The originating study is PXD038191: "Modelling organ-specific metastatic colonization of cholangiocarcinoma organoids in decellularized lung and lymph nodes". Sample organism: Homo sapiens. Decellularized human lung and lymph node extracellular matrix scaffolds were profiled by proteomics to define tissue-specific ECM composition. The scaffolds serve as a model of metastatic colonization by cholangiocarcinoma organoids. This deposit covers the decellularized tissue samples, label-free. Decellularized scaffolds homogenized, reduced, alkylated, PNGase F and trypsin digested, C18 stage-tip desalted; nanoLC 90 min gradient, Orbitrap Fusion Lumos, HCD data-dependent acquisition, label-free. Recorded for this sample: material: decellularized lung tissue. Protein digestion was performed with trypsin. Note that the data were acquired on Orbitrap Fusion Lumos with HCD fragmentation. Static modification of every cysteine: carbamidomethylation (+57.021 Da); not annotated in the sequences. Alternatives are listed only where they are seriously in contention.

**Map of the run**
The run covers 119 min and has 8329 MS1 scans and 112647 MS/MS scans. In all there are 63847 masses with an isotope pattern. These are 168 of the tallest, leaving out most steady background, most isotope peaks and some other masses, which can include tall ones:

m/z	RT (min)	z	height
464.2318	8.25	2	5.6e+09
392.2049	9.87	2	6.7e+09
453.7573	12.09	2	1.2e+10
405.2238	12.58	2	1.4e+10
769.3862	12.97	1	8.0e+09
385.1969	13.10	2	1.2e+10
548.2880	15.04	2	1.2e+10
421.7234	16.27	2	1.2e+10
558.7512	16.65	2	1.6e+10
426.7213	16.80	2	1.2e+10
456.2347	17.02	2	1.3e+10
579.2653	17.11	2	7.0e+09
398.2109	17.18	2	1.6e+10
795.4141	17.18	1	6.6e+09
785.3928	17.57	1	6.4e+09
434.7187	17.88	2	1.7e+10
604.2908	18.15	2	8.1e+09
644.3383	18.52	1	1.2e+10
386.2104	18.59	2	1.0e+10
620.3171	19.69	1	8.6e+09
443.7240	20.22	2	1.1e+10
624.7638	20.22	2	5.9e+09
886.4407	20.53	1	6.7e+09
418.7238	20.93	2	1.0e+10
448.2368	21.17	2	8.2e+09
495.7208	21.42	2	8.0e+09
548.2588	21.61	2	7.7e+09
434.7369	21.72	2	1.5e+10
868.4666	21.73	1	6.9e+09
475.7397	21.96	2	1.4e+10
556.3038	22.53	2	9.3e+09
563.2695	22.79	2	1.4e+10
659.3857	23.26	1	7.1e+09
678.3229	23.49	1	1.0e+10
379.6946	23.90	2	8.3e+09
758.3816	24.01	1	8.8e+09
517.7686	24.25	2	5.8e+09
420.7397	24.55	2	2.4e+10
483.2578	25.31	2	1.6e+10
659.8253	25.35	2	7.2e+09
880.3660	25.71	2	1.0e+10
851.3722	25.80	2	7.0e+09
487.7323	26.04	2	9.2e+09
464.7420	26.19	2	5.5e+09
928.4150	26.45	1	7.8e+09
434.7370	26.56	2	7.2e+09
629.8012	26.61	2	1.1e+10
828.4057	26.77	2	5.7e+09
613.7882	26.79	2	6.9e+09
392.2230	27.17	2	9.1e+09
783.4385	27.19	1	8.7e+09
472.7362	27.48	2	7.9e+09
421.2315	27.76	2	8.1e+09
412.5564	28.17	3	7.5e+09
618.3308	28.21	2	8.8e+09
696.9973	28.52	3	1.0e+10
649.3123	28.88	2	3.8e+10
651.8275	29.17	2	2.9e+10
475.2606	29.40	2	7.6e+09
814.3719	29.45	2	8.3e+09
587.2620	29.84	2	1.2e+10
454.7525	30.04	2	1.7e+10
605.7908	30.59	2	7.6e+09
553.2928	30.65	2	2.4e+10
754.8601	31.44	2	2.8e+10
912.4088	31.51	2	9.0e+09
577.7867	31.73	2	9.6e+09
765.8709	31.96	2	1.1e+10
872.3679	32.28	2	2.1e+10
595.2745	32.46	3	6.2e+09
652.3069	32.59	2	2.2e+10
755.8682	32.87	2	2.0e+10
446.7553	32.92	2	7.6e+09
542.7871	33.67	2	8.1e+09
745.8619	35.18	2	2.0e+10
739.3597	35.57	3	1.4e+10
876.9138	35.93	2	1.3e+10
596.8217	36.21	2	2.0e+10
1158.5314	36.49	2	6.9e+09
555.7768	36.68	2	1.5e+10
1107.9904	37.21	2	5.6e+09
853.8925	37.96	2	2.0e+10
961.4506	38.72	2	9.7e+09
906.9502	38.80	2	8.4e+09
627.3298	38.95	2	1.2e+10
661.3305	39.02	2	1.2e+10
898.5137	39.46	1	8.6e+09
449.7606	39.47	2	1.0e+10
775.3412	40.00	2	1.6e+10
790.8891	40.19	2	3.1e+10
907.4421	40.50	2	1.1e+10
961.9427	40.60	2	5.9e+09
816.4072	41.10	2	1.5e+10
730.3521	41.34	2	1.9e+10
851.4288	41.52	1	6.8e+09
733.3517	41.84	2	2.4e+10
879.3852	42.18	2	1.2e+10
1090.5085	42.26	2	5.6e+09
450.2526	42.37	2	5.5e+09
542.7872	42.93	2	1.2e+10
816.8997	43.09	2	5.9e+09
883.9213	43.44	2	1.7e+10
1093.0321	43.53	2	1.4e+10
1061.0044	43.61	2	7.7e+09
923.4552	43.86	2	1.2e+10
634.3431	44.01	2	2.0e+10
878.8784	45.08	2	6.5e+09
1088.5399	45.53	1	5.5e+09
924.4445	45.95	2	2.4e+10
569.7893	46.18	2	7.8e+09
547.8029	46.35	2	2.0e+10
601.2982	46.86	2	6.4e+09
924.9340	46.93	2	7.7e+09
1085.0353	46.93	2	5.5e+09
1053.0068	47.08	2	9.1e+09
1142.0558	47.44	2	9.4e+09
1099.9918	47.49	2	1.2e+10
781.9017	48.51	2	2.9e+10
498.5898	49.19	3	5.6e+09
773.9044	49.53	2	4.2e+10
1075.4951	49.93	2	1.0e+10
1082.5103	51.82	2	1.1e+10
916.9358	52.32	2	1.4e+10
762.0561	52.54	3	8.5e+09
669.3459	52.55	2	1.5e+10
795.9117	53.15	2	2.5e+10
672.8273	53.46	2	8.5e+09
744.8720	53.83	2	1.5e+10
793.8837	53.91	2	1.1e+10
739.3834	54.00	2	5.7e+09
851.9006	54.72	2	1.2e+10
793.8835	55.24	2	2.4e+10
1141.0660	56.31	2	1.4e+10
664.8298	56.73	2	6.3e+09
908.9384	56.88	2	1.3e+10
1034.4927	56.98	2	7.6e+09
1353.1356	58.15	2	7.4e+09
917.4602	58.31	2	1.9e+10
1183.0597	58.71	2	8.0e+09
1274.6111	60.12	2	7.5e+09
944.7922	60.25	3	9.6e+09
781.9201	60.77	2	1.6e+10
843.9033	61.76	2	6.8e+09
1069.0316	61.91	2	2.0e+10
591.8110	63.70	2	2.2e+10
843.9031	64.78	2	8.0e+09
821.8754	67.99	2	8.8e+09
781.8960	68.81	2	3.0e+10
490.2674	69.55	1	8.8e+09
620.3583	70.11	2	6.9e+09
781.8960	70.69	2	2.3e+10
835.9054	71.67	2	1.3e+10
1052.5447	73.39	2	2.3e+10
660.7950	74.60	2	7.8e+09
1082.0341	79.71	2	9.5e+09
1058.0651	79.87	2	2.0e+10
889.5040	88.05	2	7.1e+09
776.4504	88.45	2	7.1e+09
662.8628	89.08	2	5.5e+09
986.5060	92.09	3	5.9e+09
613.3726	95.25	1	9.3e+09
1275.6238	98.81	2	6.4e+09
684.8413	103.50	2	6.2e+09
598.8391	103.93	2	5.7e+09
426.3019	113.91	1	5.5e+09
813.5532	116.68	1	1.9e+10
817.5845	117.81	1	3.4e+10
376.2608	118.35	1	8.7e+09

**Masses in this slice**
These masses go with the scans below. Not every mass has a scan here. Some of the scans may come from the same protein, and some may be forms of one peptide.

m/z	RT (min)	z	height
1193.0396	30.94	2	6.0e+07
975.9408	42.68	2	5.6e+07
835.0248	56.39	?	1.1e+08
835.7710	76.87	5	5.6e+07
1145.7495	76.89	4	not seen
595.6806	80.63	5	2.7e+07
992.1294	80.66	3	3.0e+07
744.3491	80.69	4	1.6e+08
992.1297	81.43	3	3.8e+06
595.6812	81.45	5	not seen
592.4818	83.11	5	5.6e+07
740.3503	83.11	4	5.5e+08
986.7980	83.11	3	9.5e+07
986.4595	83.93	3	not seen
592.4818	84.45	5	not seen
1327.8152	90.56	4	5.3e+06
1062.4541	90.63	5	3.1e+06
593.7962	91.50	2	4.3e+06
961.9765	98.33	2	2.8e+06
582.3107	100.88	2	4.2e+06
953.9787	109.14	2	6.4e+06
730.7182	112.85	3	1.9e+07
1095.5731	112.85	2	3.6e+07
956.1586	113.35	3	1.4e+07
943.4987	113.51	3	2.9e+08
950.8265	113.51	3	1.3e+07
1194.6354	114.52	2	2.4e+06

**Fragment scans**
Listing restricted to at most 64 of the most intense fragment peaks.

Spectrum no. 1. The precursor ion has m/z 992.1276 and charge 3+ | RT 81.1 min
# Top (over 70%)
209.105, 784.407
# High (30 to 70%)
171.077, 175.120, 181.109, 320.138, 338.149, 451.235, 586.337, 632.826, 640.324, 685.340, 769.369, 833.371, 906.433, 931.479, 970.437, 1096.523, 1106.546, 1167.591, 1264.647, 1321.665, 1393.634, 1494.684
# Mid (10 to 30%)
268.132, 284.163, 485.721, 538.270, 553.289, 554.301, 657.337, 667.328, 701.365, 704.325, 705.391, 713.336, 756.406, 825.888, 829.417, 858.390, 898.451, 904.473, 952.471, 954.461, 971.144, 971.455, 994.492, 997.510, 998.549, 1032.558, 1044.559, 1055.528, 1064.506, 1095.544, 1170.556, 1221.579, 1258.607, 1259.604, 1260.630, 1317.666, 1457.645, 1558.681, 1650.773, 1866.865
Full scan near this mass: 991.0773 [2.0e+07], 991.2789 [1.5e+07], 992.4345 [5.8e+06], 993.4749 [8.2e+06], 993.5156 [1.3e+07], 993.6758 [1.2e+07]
Peptide candidates:
#1 HAELSFVFLTDGVTGN[+0.9840]DSLHESAHSM[+15.9949]R, 0.40
Source protein: Collagen alpha-2(VI) chain (COL6A2, P12110), if the peptide is right
Peak identities:
y1+ 175.12
a2+ 181.11
b2+ 209.11
b3-H2O+ 320.14
b3+ 338.15
b4+ 451.24
y8++ 485.72
b5+ 538.27
y5-CH4SO+ 553.29
y6-CH4SO+ 640.32
b6-H2O+ 667.33
b6+ 685.34
y6+ 704.33
y7-CH4SO+ 769.37
b7+ 784.41
y7+ 833.37
y8-CH4SO+ 906.43
b8+ 931.48
y8+ 970.44
b19-NH3++ 994.49
b9+ 1044.56
y10-CH4SO+ 1106.55
b22-H2O++ 1170.56
y11-CH4SO+ 1221.58
b11+ 1260.63
b12+ 1317.67
y13-CH4SO+ 1393.63
y13+ 1457.65
y14-CH4SO+ 1494.68
y14+ 1558.68
y16-CH4SO+ 1650.77

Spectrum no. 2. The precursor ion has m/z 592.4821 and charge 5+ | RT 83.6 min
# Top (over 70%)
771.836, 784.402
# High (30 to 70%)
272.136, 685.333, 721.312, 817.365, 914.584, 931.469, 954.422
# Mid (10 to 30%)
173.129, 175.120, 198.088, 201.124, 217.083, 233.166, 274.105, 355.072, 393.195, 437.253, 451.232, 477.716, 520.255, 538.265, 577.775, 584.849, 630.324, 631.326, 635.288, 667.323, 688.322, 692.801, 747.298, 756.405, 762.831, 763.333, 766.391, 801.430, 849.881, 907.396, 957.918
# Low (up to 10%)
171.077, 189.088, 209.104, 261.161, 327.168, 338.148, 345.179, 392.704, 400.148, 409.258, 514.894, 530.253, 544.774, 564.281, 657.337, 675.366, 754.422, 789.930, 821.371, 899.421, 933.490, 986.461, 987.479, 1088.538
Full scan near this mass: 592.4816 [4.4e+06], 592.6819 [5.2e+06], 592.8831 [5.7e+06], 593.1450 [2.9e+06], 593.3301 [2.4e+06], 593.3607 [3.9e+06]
Peptide candidates:
#1 HAELSFVFLTDGVTGN[+0.9840]DSLHESAHSMR, 0.99
Source protein: Collagen alpha-2(VI) chain (COL6A2, P12110)
Peak identities:
LS-CO internal 173.13
y1+ 175.12
TD-CO internal 189.09
LS internal 201.12
b2+ 209.10
TD internal 217.08
FL-CO internal 233.17
FL internal 261.16
TDG internal 274.11
b3+ 338.15
b7++ 392.70
y3+ 393.20
b4+ 451.23
y8++ 477.72
y14+++ 514.89
b5-H2O+ 520.26
y4+ 530.25
b5+ 538.27
y10++ 577.78
y11++ 635.29
a6+ 657.34
b6-H2O+ 667.32
b6+ 685.33
y6+ 688.32
y12++ 692.80
y13++ 721.31
a7+ 756.41
y14-H2O++ 762.83
y14-H2O++ 13C 763.33
b7-H2O+ 766.39
y14++ 771.84
b7+ 784.40
y7+ 817.37
y15++ 821.37
y16++ 849.88
y17++ 907.40
b8+ 931.47
y8+ 954.42
y18++ 957.92

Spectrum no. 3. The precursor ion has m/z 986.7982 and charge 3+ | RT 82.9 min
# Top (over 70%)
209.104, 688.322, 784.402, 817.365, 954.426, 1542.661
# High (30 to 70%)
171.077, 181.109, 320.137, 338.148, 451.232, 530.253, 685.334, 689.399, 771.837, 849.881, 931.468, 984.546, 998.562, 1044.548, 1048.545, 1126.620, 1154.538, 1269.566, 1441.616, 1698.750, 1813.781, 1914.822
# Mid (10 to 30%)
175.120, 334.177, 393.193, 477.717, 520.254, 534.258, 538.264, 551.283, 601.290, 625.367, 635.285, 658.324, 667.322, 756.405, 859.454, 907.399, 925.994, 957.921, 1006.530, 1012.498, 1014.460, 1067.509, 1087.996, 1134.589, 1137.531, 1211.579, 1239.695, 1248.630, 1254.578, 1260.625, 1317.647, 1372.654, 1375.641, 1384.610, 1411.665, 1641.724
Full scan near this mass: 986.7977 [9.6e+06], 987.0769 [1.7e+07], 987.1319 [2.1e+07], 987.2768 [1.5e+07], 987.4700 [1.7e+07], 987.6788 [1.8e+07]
Same neutral mass as scan 2, at another charge. The peaks in common include scan 2's y7+, y8+, y8++, y11++, y14++, y16++, y17++ and y18++.
Peptide candidates:
#1 HAELSFVFLTDGVTGN[+0.9840]DSLHESAHSMR, 0.99
Source protein: Collagen alpha-2(VI) chain (COL6A2, P12110)
Peak identities:
y1+ 175.12
a2+ 181.11
b2+ 209.10
b3-H2O+ 320.14
SFV internal 334.18
b3+ 338.15
y3+ 393.19
b4+ 451.23
y8++ 477.72
b5-H2O+ 520.25
y4+ 530.25
y9++ 534.26
b5+ 538.26
y5+ 601.29
y11++ 635.29
b6-H2O+ 667.32
b6+ 685.33
y6+ 688.32
a7+ 756.41
y14++ 771.84
b7+ 784.40
y7+ 817.37
y16++ 849.88
y17++ 907.40
b8+ 931.47
y8+ 954.43
y18++ 957.92
y19++ 1014.46
b9+ 1044.55
y9+ 1067.51
y20++ 1088.00
y21++ 1137.53
y10+ 1154.54
y23++ 1254.58
b11+ 1260.63
y11+ 1269.57
b12+ 1317.65
y25++ 1375.64
y12+ 1384.61
y13+ 1441.62
y14+ 1542.66
y15+ 1641.72
y16+ 1698.75
y17+ 1813.78
y18+ 1914.82

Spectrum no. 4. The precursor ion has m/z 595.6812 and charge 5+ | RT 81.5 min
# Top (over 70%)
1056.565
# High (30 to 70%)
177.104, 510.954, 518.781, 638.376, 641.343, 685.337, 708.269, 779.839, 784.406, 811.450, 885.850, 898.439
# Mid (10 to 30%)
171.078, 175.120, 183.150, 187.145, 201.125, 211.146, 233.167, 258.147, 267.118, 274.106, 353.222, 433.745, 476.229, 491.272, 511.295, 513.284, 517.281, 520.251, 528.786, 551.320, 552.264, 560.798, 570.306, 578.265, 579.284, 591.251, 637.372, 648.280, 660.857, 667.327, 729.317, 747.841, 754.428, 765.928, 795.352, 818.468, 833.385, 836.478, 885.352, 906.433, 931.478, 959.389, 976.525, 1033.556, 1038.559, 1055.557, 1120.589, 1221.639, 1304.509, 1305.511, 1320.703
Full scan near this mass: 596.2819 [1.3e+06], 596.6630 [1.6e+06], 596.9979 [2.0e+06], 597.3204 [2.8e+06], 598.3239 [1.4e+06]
Peptide candidates:
#1 HAELSFVFLTDGVTGN[+0.9840]DSLHESAHSM[+15.9949]R, 0.45
Source protein: Collagen alpha-2(VI) chain (COL6A2, P12110), if the peptide is right
Peak identities:
y1+ 175.12
b5-H2O+ 520.25
b6-H2O+ 667.33
b6+ 685.34
y13++ 729.32
y14-CH4SO++ 747.84
y14++ 779.84
b7+ 784.41
y8-CH4SO+ 906.43
b8+ 931.48

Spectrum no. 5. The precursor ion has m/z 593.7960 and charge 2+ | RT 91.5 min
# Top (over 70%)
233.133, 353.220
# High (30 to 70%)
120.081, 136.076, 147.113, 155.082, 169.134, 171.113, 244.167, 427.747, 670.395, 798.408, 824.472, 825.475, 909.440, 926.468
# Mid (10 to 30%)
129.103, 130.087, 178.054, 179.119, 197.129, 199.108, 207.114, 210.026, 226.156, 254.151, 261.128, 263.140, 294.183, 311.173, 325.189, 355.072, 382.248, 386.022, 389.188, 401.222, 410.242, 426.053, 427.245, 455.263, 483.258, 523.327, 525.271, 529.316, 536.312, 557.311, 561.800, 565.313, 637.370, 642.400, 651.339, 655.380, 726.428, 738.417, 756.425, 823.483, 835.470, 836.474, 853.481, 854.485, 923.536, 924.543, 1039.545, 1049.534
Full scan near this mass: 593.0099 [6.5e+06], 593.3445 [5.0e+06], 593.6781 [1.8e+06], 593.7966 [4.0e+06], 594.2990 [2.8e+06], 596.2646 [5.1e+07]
Peptide candidates:
#1 M[+15.9949]LQFDELFK, 0.99
Source protein: Alpha-N-acetylgalactosaminide alpha-2,6-sialyltransferase 5 (ST6GALNAC5, Q9BVH7)
Peak identities:
F immonium 120.08
y1-H2O+ 129.10
y1-NH3+ 130.09
y1+ 147.11
b2-CH4SO+ 197.13
a2+ 233.13
b2+ 261.13
y2+ 294.18
b3-CH4SO+ 325.19
b3+ 389.19
y4+ 536.31
prec-CH4SO++ 561.80
y5+ 651.34
y6+ 798.41
y7-NH3+ 909.44
y7+ 926.47
y8+ 1039.55

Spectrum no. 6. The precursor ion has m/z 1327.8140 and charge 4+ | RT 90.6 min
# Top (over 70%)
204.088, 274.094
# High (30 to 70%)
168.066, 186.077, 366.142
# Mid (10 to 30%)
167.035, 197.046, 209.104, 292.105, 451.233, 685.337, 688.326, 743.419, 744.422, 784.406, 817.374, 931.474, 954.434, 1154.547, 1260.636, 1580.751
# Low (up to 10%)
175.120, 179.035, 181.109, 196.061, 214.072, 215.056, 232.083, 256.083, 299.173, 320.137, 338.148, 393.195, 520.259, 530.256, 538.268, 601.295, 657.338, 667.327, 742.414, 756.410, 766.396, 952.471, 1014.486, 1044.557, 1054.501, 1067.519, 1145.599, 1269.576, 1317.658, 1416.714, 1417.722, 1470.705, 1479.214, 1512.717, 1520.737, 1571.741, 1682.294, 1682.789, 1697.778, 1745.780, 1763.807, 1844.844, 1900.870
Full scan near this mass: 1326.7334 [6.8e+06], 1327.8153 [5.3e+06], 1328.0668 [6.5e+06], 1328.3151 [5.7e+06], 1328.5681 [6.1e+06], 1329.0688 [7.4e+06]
Peptide candidates:
#1 HAELSFVFLTDGVTGNDSLHESAHSMR carrying about 2351 Da of N-glycan of unsettled composition, 0.90
Source protein: Collagen alpha-2(VI) chain (COL6A2, P12110)
Peak identities:
oxonium HexNAc-2H2O 168.07
y1+ 175.12
a2+ 181.11
oxonium HexNAc-H2O 186.08
oxonium HexNAc 204.09
b2+ 209.10
b3-H2O+ 320.14
b3+ 338.15
oxonium HexHexNAc 366.14
y3+ 393.20
b4+ 451.23
b5-H2O+ 520.26
y4+ 530.26
b5+ 538.27
y5+ 601.30
a6+ 657.34
b6-H2O+ 667.33
b6+ 685.34
y6+ 688.33
a7+ 756.41
b7-H2O+ 766.40
b7+ 784.41
y7+ 817.37
b8+ 931.47
y8+ 954.43
b9+ 1044.56
y9+ 1067.52
b10+ 1145.60
y10+ 1154.55
b11+ 1260.64
y11+ 1269.58
b12+ 1317.66
Y0++ 1479.21
Y1++ 1580.75
Y2++ 1682.29
Y2++ 13C 1682.79
y16+ 1697.78

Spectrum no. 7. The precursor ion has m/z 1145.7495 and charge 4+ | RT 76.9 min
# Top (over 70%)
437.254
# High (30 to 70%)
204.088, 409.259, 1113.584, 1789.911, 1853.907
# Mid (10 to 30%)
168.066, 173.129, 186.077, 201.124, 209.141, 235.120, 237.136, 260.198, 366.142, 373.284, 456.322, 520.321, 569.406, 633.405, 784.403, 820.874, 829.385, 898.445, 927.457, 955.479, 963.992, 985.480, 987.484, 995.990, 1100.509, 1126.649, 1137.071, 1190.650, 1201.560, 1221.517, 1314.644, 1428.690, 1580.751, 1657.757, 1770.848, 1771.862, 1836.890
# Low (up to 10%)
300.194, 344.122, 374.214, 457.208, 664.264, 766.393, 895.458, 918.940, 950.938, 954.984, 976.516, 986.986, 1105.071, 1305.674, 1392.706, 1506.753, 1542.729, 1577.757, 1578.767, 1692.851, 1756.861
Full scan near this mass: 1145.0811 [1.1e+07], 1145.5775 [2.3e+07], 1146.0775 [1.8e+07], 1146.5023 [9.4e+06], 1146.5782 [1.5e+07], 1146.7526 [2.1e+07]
Peptide candidates: not identified

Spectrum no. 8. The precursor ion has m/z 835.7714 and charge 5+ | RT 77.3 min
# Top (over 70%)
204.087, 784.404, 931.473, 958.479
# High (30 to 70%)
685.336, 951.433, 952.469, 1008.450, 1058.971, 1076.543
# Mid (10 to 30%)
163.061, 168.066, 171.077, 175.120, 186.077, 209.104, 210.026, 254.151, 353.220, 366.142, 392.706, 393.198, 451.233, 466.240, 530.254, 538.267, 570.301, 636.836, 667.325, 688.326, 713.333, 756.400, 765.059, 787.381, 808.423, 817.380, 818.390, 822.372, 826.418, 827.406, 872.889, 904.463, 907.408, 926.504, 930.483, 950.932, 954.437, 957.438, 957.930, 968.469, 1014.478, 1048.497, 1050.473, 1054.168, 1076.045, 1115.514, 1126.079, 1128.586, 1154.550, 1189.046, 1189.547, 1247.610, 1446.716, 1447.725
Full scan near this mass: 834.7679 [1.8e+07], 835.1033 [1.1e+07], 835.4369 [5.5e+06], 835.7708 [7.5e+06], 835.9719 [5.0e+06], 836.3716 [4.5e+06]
Peptide candidates: no confident match

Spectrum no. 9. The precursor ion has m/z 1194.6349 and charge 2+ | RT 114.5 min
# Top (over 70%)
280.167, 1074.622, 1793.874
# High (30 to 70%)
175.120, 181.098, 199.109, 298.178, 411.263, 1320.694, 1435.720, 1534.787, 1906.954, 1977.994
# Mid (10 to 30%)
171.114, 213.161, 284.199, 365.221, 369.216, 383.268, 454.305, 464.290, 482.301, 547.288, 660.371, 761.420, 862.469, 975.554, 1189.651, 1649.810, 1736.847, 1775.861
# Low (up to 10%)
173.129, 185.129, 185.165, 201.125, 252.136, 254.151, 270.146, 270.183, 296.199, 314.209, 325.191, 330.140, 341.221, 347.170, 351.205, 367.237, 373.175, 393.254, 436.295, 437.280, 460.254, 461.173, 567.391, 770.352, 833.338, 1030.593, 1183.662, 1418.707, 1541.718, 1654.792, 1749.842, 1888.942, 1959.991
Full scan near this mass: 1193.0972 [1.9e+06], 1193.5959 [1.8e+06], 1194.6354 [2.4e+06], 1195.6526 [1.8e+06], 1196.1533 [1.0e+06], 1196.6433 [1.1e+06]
Peptide candidates:
#1 PTVLALGSDVDMDVLTTLSLGDR, 0.90
Source protein: Collagen alpha-2(VI) chain (COL6A2, P12110)
Peak identities:
a2+ 171.11
TV-CO internal 173.13
y1+ 175.12
b2-H2O+ 181.10
LA internal 185.13
VL-CO internal 185.17
b2+ 199.11
TV internal 201.13
VL internal 213.16
a3+ 270.18
b3-H2O+ 280.17
VLA internal 284.20
TVL-H2O internal 296.20
b3+ 298.18
TVL internal 314.21
y3-NH3+ 330.14
y3+ 347.17
LGSD internal 373.18
a4+ 383.27
b4-H2O+ 393.25
b4+ 411.26
a5+ 454.31
y4+ 460.25
DVDM internal 461.17
b5-H2O+ 464.29
b5+ 482.30
y5+ 547.29
y6+ 660.37
y7+ 761.42
y8+ 862.47
y9+ 975.55
y10+ 1074.62
y11+ 1189.65
y12+ 1320.69
y13+ 1435.72
y14+ 1534.79
y15+ 1649.81
y16+ 1736.85
y17-H2O+ 1775.86
y17+ 1793.87
y18-H2O+ 1888.94
y18+ 1906.95
y19-H2O+ 1959.99
y19+ 1977.99

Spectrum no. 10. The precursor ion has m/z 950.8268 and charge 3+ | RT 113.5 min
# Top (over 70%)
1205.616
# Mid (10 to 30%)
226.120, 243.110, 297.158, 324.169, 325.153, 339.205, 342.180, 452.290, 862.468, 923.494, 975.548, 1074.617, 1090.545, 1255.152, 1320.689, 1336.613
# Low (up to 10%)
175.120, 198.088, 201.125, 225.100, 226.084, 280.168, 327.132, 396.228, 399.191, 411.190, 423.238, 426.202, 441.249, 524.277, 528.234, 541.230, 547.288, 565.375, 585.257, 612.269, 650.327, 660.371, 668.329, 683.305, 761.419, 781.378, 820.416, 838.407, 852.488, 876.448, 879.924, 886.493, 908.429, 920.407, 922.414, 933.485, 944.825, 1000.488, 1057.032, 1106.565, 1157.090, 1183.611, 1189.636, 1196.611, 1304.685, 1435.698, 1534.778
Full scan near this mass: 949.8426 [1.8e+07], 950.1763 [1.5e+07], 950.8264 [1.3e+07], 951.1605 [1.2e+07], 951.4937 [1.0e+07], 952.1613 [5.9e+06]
Against scan 9, this peptide measures about 462.20 Da heavier. The peaks in common include scan 9's y5+, y6+, y7+, y8+, y9+, y10+, y12+ and y14+.
Peptide candidates:
#1 QNVVPTVLALGSDVDMDVLTTLSLGDR and a sodium ion in place of a proton (+21.982 Da), position not fixed by the fragments, 0.90
Source protein: Collagen alpha-2(VI) chain (COL6A2, P12110)
Peak identities:
y1+ 175.12
TV internal 201.13
b2-H2O+ 225.10
b2-NH3+ 226.08
b2+ 243.11
b3-H2O+ 324.17
b3-NH3+ 325.15
b3+ 342.18
b4-H2O+ 423.24
b4+ 441.25
y5+ 547.29
y6+ 660.37
y7+ 761.42
y8+ 862.47
y16++ 879.92
y17++ 908.43
prec-H2O+++ 944.83
y9+ 975.55
y19++ 1000.49
y20++ 1057.03
y10+ 1074.62
y21++ 1106.57
y22++ 1157.09
y23-H2O++ 1196.61
y23++ 1205.62
y24++ 1255.15
y25++ 1304.69
y12+ 1320.69
y14+ 1534.78

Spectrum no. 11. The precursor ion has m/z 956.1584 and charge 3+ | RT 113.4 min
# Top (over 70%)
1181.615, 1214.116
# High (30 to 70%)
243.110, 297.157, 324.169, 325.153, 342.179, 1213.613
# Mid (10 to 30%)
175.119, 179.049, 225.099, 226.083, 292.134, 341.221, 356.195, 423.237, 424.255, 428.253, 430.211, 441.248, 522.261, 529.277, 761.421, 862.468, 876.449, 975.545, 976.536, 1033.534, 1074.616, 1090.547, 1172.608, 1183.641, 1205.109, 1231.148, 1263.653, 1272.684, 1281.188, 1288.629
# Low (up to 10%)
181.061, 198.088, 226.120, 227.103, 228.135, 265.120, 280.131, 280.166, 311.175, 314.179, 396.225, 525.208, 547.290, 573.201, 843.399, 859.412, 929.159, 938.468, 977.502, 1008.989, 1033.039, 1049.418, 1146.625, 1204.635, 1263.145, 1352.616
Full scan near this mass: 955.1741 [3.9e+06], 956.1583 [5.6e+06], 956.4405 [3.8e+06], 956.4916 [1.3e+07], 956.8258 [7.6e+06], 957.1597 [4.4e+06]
Peptide candidates:
#1 QNVVPTVLALGSDVDM[+15.9949]DVLTTLSLGDR with a sodium ion in place of a proton (+21.982 Da) (unlocalised), 0.30
#2 QNVVP[+15.9949]TVLALGSDVDMDVLTTLSLGDR with a sodium ion in place of a proton (+21.982 Da) (unlocalised), 0.10
Localization is not certain.
Source protein: Collagen alpha-2(VI) chain (COL6A2, P12110), if the peptide is right
Peak identities, taking the likeliest candidate:
y1+ 175.12
b2-H2O+ 225.10
b2-NH3+ 226.08
b2+ 243.11
a3+ 314.18
b3-H2O+ 324.17
b3-NH3+ 325.15
b3+ 342.18
b4-H2O+ 423.24
b4+ 441.25
y5-H2O+ 529.28
y5+ 547.29
y7+ 761.42
y8+ 862.47
y9+ 975.55
y10+ 1074.62
y11-NH3+ 1172.61
y23-CH4SO++ 1181.62
y23-NH3++ 1205.11
y23++ 1213.61
y23++ 13C 1214.12
y24-CH4SO++ 1231.15
y24++ 1263.15
y24++ 13C 1263.65
y12-CH4SO+ 1272.68

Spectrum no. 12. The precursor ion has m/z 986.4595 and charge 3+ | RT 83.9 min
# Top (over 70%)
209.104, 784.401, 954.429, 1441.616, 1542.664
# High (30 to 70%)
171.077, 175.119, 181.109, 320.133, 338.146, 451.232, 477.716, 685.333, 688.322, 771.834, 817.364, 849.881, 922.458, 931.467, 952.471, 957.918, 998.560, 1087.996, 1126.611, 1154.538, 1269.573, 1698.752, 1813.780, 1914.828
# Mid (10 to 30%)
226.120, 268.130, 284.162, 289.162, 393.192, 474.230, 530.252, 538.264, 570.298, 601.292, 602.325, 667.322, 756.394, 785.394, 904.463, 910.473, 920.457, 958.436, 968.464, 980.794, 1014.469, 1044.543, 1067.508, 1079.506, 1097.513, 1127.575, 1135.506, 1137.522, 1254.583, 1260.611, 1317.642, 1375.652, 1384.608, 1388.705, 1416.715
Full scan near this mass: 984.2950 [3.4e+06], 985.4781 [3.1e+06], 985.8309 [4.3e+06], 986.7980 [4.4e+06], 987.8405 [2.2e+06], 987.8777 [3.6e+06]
Against scan 3, this peptide measures about 1.02 Da lighter. Recurring here: scan 3's y5+, y6+, y7+, y8+, y8++, y9+, y10+ and y11+.
Peptide candidates:
#1 HAELSFVFLTDGVTGNDSLHESAHSMR, 0.90
Source protein: Collagen alpha-2(VI) chain (COL6A2, P12110)
Peak identities:
y1+ 175.12
a2+ 181.11
b2+ 209.10
b4++ 226.12
b3-H2O+ 320.13
b3+ 338.15
y3+ 393.19
b4+ 451.23
y8++ 477.72
y4+ 530.25
b5+ 538.26
y5+ 601.29
b6-H2O+ 667.32
b6+ 685.33
y6+ 688.32
b7+ 784.40
y7+ 817.36
b8+ 931.47
y8+ 954.43
prec-NH3+++ 980.79
b9+ 1044.54
y9+ 1067.51
y10-NH3+ 1137.52
y10+ 1154.54
y11+ 1269.57
b12+ 1317.64
b13+ 1416.72

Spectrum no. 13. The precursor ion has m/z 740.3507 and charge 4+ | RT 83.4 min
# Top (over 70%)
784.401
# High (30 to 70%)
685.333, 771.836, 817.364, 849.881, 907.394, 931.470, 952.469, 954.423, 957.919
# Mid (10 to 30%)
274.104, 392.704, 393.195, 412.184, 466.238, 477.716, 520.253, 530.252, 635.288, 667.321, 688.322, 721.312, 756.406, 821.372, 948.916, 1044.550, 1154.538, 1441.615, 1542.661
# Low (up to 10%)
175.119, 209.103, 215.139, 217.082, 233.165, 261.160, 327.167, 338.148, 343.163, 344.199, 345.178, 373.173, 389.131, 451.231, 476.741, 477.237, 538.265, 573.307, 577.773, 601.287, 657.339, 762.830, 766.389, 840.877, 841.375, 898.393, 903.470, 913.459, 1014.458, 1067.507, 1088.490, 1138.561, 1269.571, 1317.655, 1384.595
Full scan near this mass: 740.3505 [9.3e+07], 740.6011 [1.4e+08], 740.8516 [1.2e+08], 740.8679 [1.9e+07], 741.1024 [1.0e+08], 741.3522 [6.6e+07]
The same neutral mass as scan 2, in a different charge state and at about the same time. Shared peaks include scan 2's y10++, y11++, y13++, y14++, y15++, y16++, y17++ and y18++.
Peptide candidates:
#1 HAELSFVFLTDGVTGN[+0.9840]DSLHESAHSMR, 0.99
Source protein: Collagen alpha-2(VI) chain (COL6A2, P12110)
Peak identities:
y1+ 175.12
b2+ 209.10
LT internal 215.14
TD internal 217.08
FL-CO internal 233.17
FL internal 261.16
TDG internal 274.10
b3+ 338.15
TDGV internal 373.17
TGN[+0.9840]D internal 389.13
b7++ 392.70
y3+ 393.20
b4+ 451.23
b8++ 466.24
ELSF internal 477.24
y8++ 477.72
b5-H2O+ 520.25
y4+ 530.25
b5+ 538.27
b10++ 573.31
y10++ 577.77
y5+ 601.29
y11++ 635.29
a6+ 657.34
b6-H2O+ 667.32
b6+ 685.33
y6+ 688.32
y13++ 721.31
a7+ 756.41
y14-H2O++ 762.83
b7-H2O+ 766.39
y14++ 771.84
b7+ 784.40
y7+ 817.36
y15++ 821.37
y16-H2O++ 840.88
y16-NH3++ 841.38
y16++ 849.88
y17-H2O++ 898.39
a8+ 903.47
y17++ 907.39
b8-H2O+ 913.46
b8+ 931.47
y18-H2O++ 948.92
y8+ 954.42
y18++ 957.92
y19++ 1014.46
b9+ 1044.55
y9+ 1067.51
y10+ 1154.54
y11+ 1269.57
b12+ 1317.66
y12+ 1384.60
y13+ 1441.62
y14+ 1542.66

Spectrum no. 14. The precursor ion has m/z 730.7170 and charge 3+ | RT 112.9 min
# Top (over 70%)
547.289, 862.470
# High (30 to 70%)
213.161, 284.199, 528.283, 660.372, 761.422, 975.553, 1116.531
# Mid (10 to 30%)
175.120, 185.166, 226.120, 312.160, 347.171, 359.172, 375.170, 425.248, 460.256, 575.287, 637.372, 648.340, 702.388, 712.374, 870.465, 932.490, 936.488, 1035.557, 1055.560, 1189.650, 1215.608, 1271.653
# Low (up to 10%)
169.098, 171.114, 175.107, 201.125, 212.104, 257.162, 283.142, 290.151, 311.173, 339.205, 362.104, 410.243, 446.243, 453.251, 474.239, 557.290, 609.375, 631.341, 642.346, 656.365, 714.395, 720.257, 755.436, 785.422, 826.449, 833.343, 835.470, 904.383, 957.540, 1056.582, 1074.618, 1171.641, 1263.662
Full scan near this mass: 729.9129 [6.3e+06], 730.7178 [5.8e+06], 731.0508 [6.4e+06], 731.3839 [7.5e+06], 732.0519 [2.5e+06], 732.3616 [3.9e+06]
Against scan 9, this peptide measures about 198.13 Da lighter. Shared peaks include scan 9's y4+, y5+, y6+, y7+, y8+, y9+, y10+ and y11+.
Peptide candidates:
#1 VLALGSDVDMDVLTTLSLGDR, 0.99
Source protein: Collagen alpha-2(VI) chain (COL6A2, P12110)
Peak identities:
LG internal 171.11
y1+ 175.12
a2+ 185.17
LS internal 201.13
b2+ 213.16
b3+ 284.20
y2+ 290.15
y3+ 347.17
DMD internal 362.10
y4+ 460.26
y5+ 547.29
b7+ 656.37
y6+ 660.37
b8+ 755.44
y7+ 761.42
y8+ 862.47
b9+ 870.47
y9-H2O+ 957.54
y9+ 975.55
y10+ 1074.62
b11+ 1116.53
y11-H2O+ 1171.64
y11+ 1189.65
b12+ 1215.61

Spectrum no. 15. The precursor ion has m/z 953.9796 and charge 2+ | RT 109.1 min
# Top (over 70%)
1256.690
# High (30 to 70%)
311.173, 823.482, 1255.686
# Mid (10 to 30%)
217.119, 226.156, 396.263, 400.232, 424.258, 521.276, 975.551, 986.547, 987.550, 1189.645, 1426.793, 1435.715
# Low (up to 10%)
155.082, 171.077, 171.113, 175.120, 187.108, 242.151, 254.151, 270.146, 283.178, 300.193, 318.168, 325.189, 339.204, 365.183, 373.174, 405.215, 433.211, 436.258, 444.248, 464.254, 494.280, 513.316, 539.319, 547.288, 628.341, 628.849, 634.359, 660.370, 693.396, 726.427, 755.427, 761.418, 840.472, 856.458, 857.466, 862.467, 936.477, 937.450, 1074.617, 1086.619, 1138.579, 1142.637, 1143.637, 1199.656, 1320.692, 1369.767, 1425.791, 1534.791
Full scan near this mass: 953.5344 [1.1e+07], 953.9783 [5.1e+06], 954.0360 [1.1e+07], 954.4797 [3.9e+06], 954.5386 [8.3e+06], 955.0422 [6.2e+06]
Relative to scan 14, the neutral mass is about 283.18 Da lighter. Recurring here: scan 14's y1+, y5+, y6+, y7+, y8+, y9+, y10+ and y11+. Shifted by that mass: scan 14's b7+ to 373.17 (b4+ here).
Peptide candidates:
#1 LGSDVDMDVLTTLSLGDR, 0.90
Source protein: Collagen alpha-2(VI) chain (COL6A2, P12110)
Peak identities:
b2+ 171.11
y1+ 175.12
b4+ 373.17
y5+ 547.29
y6+ 660.37
y7+ 761.42
y8+ 862.47
y9+ 975.55
y10+ 1074.62
y11+ 1189.65
y12+ 1320.69
y13+ 1435.72
y14+ 1534.79

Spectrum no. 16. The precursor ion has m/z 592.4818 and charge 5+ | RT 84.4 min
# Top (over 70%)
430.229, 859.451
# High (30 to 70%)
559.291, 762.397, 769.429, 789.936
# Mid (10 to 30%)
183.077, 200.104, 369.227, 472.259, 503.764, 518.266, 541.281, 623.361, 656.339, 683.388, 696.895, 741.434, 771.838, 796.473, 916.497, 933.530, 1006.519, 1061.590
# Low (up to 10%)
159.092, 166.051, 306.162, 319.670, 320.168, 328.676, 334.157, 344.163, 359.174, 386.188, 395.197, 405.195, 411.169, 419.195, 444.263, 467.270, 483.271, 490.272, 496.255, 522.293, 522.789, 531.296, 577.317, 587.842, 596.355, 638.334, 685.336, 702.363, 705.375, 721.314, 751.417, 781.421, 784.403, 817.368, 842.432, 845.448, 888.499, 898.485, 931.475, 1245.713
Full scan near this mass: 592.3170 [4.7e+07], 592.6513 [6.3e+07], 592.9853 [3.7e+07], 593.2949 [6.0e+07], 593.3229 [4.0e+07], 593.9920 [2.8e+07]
The same neutral mass as scan 3, in a different charge state, but 2 min later. Recurring here: that scan's b6+, b7+, b8+, y7+ and y14++.
Peptide candidates:
#1 HAELSFVFLTDGVTGN[+0.9840]DSLHESAHSMR, 0.75
Source protein: Collagen alpha-2(VI) chain (COL6A2, P12110), if the peptide is right
Peak identities:
y2+ 306.16
b6+ 685.34
y13++ 721.31
y14++ 771.84
b7+ 784.40
y7+ 817.37
b8+ 931.48

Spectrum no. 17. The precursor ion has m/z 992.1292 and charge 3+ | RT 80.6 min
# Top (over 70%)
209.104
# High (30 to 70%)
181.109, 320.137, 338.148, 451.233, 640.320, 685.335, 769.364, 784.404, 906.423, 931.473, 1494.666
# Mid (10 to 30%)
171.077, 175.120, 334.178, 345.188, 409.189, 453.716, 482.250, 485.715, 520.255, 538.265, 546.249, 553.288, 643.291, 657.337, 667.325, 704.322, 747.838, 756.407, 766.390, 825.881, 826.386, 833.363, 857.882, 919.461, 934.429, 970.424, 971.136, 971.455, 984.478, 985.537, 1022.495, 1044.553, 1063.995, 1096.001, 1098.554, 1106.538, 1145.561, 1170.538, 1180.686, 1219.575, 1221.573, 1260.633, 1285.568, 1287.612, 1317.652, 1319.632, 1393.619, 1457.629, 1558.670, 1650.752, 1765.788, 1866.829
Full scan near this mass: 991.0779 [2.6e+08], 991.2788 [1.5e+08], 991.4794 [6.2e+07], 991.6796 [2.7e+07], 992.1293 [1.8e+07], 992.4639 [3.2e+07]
Against scan 2, this peptide measures about 15.99 Da heavier. The peaks in common include that scan's b2+, b3+, b4+, b5+, b6+, b7+, b8+ and y1+. Shifted by that mass: scan 2's y3+ to 409.19, y4+ to 546.25, y6+ to 704.32, y7+ to 833.36, y8+ to 970.42.
Peptide candidates:
#1 HAELSFVFLTDGVTGN[+0.9840]DSLHESAHSM[+15.9949]R, 0.98
Source protein: Collagen alpha-2(VI) chain (COL6A2, P12110)
Peak identities:
y1+ 175.12
a2+ 181.11
b2+ 209.10
b3-H2O+ 320.14
SFV internal 334.18
b3+ 338.15
y3-CH4SO+ 345.19
y3+ 409.19
b4+ 451.23
y8-CH4SO++ 453.72
y4-CH4SO+ 482.25
y8++ 485.72
b5-H2O+ 520.26
b5+ 538.27
y4+ 546.25
y5-CH4SO+ 553.29
y6-CH4SO+ 640.32
y11++ 643.29
a6+ 657.34
b6-H2O+ 667.33
b6+ 685.34
y6+ 704.32
a7+ 756.41
b7-H2O+ 766.39
y7-CH4SO+ 769.36
b7+ 784.40
y16-CH4SO++ 825.88
y16-CH4SO++ 13C 826.39
y7+ 833.36
y16++ 857.88
y8-CH4SO+ 906.42
b8+ 931.47
y8+ 970.42
b9+ 1044.55
y20-CH4SO++ 1064.00
y20++ 1096.00
y10-CH4SO+ 1106.54
y10+ 1170.54
y11-CH4SO+ 1221.57
b11+ 1260.63
y11+ 1285.57
b12+ 1317.65
y13-CH4SO+ 1393.62
y13+ 1457.63
y14-CH4SO+ 1494.67
y14+ 1558.67
y16-CH4SO+ 1650.75
y17-CH4SO+ 1765.79
y18-CH4SO+ 1866.83

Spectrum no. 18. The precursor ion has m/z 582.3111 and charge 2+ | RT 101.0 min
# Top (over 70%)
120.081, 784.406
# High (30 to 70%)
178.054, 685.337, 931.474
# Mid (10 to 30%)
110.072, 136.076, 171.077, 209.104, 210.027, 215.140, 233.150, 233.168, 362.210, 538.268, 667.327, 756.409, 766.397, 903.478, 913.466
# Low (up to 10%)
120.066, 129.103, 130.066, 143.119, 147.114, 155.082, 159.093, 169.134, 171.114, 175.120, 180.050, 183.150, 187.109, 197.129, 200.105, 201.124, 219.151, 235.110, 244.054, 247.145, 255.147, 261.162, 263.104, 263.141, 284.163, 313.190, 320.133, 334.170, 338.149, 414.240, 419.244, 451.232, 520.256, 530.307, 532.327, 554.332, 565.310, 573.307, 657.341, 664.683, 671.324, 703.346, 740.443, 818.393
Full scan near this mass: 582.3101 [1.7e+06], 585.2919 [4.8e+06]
Relative to scan 12, this peptide measures about 1793.75 Da lighter. Recurring here: scan 12's b2+, b3+, b4+, b5+, b6+, b7+ and b8+.
Peptide candidates:
#1 HAELSFVFLT, 0.99
Source protein: Collagen alpha-2(VI) chain (COL6A2, P12110)
Peak identities:
H immonium 110.07
y1+ 120.07
F immonium 120.08
LS internal 201.12
b2+ 209.10
y2-H2O+ 215.14
FV-CO internal 219.15
y2+ 233.15
FL-CO internal 233.17
SF internal 235.11
FV internal 247.15
FL internal 261.16
b3-H2O+ 320.13
b6-H2O++ 334.17
b3+ 338.15
y3-H2O+ 362.21
b4+ 451.23
b5-H2O+ 520.26
b5+ 538.27
prec-H2O++ 573.31
a6+ 657.34
b6-H2O+ 667.33
b6+ 685.34
a7+ 756.41
b7-H2O+ 766.40
b7+ 784.41
a8+ 903.48
b8-H2O+ 913.47
b8+ 931.47

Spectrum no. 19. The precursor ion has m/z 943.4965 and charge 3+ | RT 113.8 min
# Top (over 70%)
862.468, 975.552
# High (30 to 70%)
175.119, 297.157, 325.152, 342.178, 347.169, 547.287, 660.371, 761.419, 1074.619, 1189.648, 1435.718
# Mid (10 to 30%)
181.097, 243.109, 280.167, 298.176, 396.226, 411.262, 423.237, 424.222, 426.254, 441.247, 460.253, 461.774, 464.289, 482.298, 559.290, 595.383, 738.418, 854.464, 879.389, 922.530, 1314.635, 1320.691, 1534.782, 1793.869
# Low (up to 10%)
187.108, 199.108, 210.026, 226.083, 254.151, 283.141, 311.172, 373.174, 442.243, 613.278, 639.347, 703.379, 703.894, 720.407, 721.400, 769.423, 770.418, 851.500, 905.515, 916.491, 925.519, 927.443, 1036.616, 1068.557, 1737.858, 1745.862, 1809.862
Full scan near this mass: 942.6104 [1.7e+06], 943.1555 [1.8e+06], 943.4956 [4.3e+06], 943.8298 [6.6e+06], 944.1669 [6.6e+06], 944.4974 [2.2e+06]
Relative to scan 10, the neutral mass is about 21.99 Da lighter. Shared peaks include scan 10's y5+, y6+, y7+, y8+, y9+, y10+, y12+ and y14+.
Peptide candidates:
#1 QNVVPTVLALGSDVDMDVLTTLSLGDR, 0.99
Source protein: Collagen alpha-2(VI) chain (COL6A2, P12110)
Peak identities:
y1+ 175.12
PT-H2O internal 181.10
PT internal 199.11
b2-NH3+ 226.08
b2+ 243.11
VPT-H2O internal 280.17
VPT internal 298.18
b3-NH3+ 325.15
b3+ 342.18
y3+ 347.17
LGSD internal 373.17
PTVL internal 411.26
b4-H2O+ 423.24
b4-NH3+ 424.22
b4+ 441.25
y4-H2O+ 442.24
y4+ 460.25
PTVLA internal 482.30
y5+ 547.29
PTVLAL internal 595.38
b6+ 639.35
y6+ 660.37
b7-H2O+ 720.41
b7+ 738.42
y7+ 761.42
b8+ 851.50
y8+ 862.47
b9-NH3+ 905.52
y9+ 975.55
y10+ 1074.62
y11+ 1189.65
y12+ 1320.69
y13+ 1435.72
y14+ 1534.78
b17-NH3+ 1737.86
y17+ 1793.87

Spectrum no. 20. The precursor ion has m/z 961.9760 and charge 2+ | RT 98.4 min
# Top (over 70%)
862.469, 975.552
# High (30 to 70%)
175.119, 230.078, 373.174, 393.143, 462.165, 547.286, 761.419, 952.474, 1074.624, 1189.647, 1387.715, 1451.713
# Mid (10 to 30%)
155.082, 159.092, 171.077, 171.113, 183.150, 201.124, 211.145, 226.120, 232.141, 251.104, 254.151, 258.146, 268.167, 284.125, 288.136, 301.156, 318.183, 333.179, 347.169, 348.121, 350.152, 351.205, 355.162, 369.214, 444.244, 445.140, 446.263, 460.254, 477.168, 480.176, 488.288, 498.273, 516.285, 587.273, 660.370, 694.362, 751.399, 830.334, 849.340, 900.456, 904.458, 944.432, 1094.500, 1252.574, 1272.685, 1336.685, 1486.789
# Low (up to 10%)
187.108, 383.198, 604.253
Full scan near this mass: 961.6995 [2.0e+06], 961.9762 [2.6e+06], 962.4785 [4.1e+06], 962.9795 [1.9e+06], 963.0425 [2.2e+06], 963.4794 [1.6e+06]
Against scan 15, this peptide measures about 15.99 Da heavier. Shared peaks include scan 15's y1+, y5+, y6+, y7+, y8+, y9+, y10+ and y11+. Moved by the same mass: that scan's y12+ to 1336.69, y13+ to 1451.71.
Peptide candidates:
#1 LGSDVDM[+15.9949]DVLTTLSLGDR, 0.99
Source protein: Collagen alpha-2(VI) chain (COL6A2, P12110)
Peak identities:
b2+ 171.11
y1+ 175.12
LS internal 201.12
b3+ 258.15
y3+ 347.17
b4-H2O+ 355.16
b4+ 373.17
y4+ 460.25
DVDM[+15.9949] internal 477.17
y5+ 547.29
b6+ 587.27
y6+ 660.37
y7+ 761.42
b8+ 849.34
y8+ 862.47
y9+ 975.55
y10+ 1074.62
y11+ 1189.65
y12-CH4SO+ 1272.69
y12+ 1336.69
y13-CH4SO+ 1387.72
y13+ 1451.71
y14-CH4SO+ 1486.79

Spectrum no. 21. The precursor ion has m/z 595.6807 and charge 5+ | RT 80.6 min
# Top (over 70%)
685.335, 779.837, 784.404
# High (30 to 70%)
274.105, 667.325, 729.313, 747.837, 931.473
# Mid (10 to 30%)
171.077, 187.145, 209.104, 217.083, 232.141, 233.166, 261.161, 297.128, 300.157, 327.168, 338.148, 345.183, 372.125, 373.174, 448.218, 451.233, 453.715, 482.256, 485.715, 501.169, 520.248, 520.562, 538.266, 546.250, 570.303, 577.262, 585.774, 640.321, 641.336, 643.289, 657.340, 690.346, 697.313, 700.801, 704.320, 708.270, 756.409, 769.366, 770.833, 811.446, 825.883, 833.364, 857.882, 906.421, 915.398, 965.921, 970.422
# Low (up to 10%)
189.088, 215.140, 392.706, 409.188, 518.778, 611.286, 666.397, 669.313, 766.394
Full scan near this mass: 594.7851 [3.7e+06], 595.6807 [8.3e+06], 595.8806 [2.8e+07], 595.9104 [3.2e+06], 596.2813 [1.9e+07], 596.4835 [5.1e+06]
The same neutral mass as scan 17, at another charge and at about the same time. Shared peaks include that scan's y3+, y4+, y6+, y7+, y8+, y8++, y11++ and y16++.
Peptide candidates:
#1 HAELSFVFLTDGVTGN[+0.9840]DSLHESAHSM[+15.9949]R, 0.98
Source protein: Collagen alpha-2(VI) chain (COL6A2, P12110)
Peak identities:
LT-CO internal 187.15
TD-CO internal 189.09
b2+ 209.10
LT internal 215.14
TD internal 217.08
FL-CO internal 233.17
FL internal 261.16
TDG internal 274.11
b3+ 338.15
TDGV internal 373.17
b7++ 392.71
y3+ 409.19
b4+ 451.23
y8-CH4SO++ 453.72
y8++ 485.72
b5+ 538.27
y4+ 546.25
y10-NH3++ 577.26
y10++ 585.77
y11-CH4SO++ 611.29
y6-CH4SO+ 640.32
y11++ 643.29
a6+ 657.34
b6-H2O+ 667.33
b6+ 685.34
y13-CH4SO++ 697.31
y12++ 700.80
y6+ 704.32
y13++ 729.31
y14-CH4SO++ 747.84
a7+ 756.41
b7-H2O+ 766.39
y7-CH4SO+ 769.37
y14-H2O++ 770.83
y14++ 779.84
b7+ 784.40
y16-CH4SO++ 825.88
y7+ 833.36
y16++ 857.88
y8-CH4SO+ 906.42
y17++ 915.40
b8+ 931.47
y18++ 965.92
y8+ 970.42

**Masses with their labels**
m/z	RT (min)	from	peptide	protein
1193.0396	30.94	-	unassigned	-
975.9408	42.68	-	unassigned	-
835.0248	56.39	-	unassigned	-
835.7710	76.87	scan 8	unassigned	-
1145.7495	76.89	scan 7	unassigned	-
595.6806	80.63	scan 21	HAELSFVFLTDGVTGN[+0.9840]DSLHESAHSM[+15.9949]R	COL6A2
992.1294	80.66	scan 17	HAELSFVFLTDGVTGN[+0.9840]DSLHESAHSM[+15.9949]R	COL6A2
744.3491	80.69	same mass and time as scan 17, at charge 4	HAELSFVFLTDGVTGN[+0.9840]DSLHESAHSM[+15.9949]R	COL6A2
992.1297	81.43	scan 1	HAELSFVFLTDGVTGN[+0.9840]DSLHESAHSM[+15.9949]R (only a guess)	COL6A2, if the peptide is right
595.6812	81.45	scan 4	HAELSFVFLTDGVTGN[+0.9840]DSLHESAHSM[+15.9949]R (only a guess)	COL6A2, if the peptide is right
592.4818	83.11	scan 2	HAELSFVFLTDGVTGN[+0.9840]DSLHESAHSMR	COL6A2
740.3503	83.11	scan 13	HAELSFVFLTDGVTGN[+0.9840]DSLHESAHSMR	COL6A2
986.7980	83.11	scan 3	HAELSFVFLTDGVTGN[+0.9840]DSLHESAHSMR	COL6A2
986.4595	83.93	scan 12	HAELSFVFLTDGVTGNDSLHESAHSMR	COL6A2
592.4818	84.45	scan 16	HAELSFVFLTDGVTGN[+0.9840]DSLHESAHSMR (uncertain)	COL6A2, if the peptide is right
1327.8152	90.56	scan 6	HAELSFVFLTDGVTGNDSLHESAHSMR, glycosylated (about 2351 Da of glycan, composition uncertain)	COL6A2
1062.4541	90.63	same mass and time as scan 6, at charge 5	HAELSFVFLTDGVTGNDSLHESAHSMR, glycosylated (about 2351 Da of glycan, composition uncertain)	COL6A2
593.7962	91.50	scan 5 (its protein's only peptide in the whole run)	M[+15.9949]LQFDELFK	ST6GALNAC5 (rests on one peptide)
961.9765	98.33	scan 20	LGSDVDM[+15.9949]DVLTTLSLGDR	COL6A2
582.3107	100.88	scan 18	HAELSFVFLT	COL6A2
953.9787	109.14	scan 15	LGSDVDMDVLTTLSLGDR	COL6A2
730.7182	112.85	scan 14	VLALGSDVDMDVLTTLSLGDR	COL6A2
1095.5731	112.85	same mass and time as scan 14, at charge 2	VLALGSDVDMDVLTTLSLGDR	COL6A2
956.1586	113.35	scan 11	QNVVPTVLALGSDVDM[+15.9949]DVLTTLSLGDR with a sodium ion in place of a proton (+21.982 Da) (unlocalised) (only a guess)	COL6A2, if the peptide is right
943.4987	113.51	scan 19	QNVVPTVLALGSDVDMDVLTTLSLGDR	COL6A2
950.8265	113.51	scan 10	QNVVPTVLALGSDVDMDVLTTLSLGDR with a sodium ion in place of a proton (+21.982 Da) (unlocalised)	COL6A2
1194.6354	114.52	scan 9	PTVLALGSDVDMDVLTTLSLGDR	COL6A2

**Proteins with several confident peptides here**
- Scans 2, 3, 6, 9, 10, 12, 13, 14, 15, 17, 18, 19, 20 and 21: 6 peptides of Collagen alpha-2(VI) chain (COL6A2, P12110). These scans cover residues 939-965 and 967-993 of its 1019 residues. Scans 1, 4, 11 and 16 may belong here too.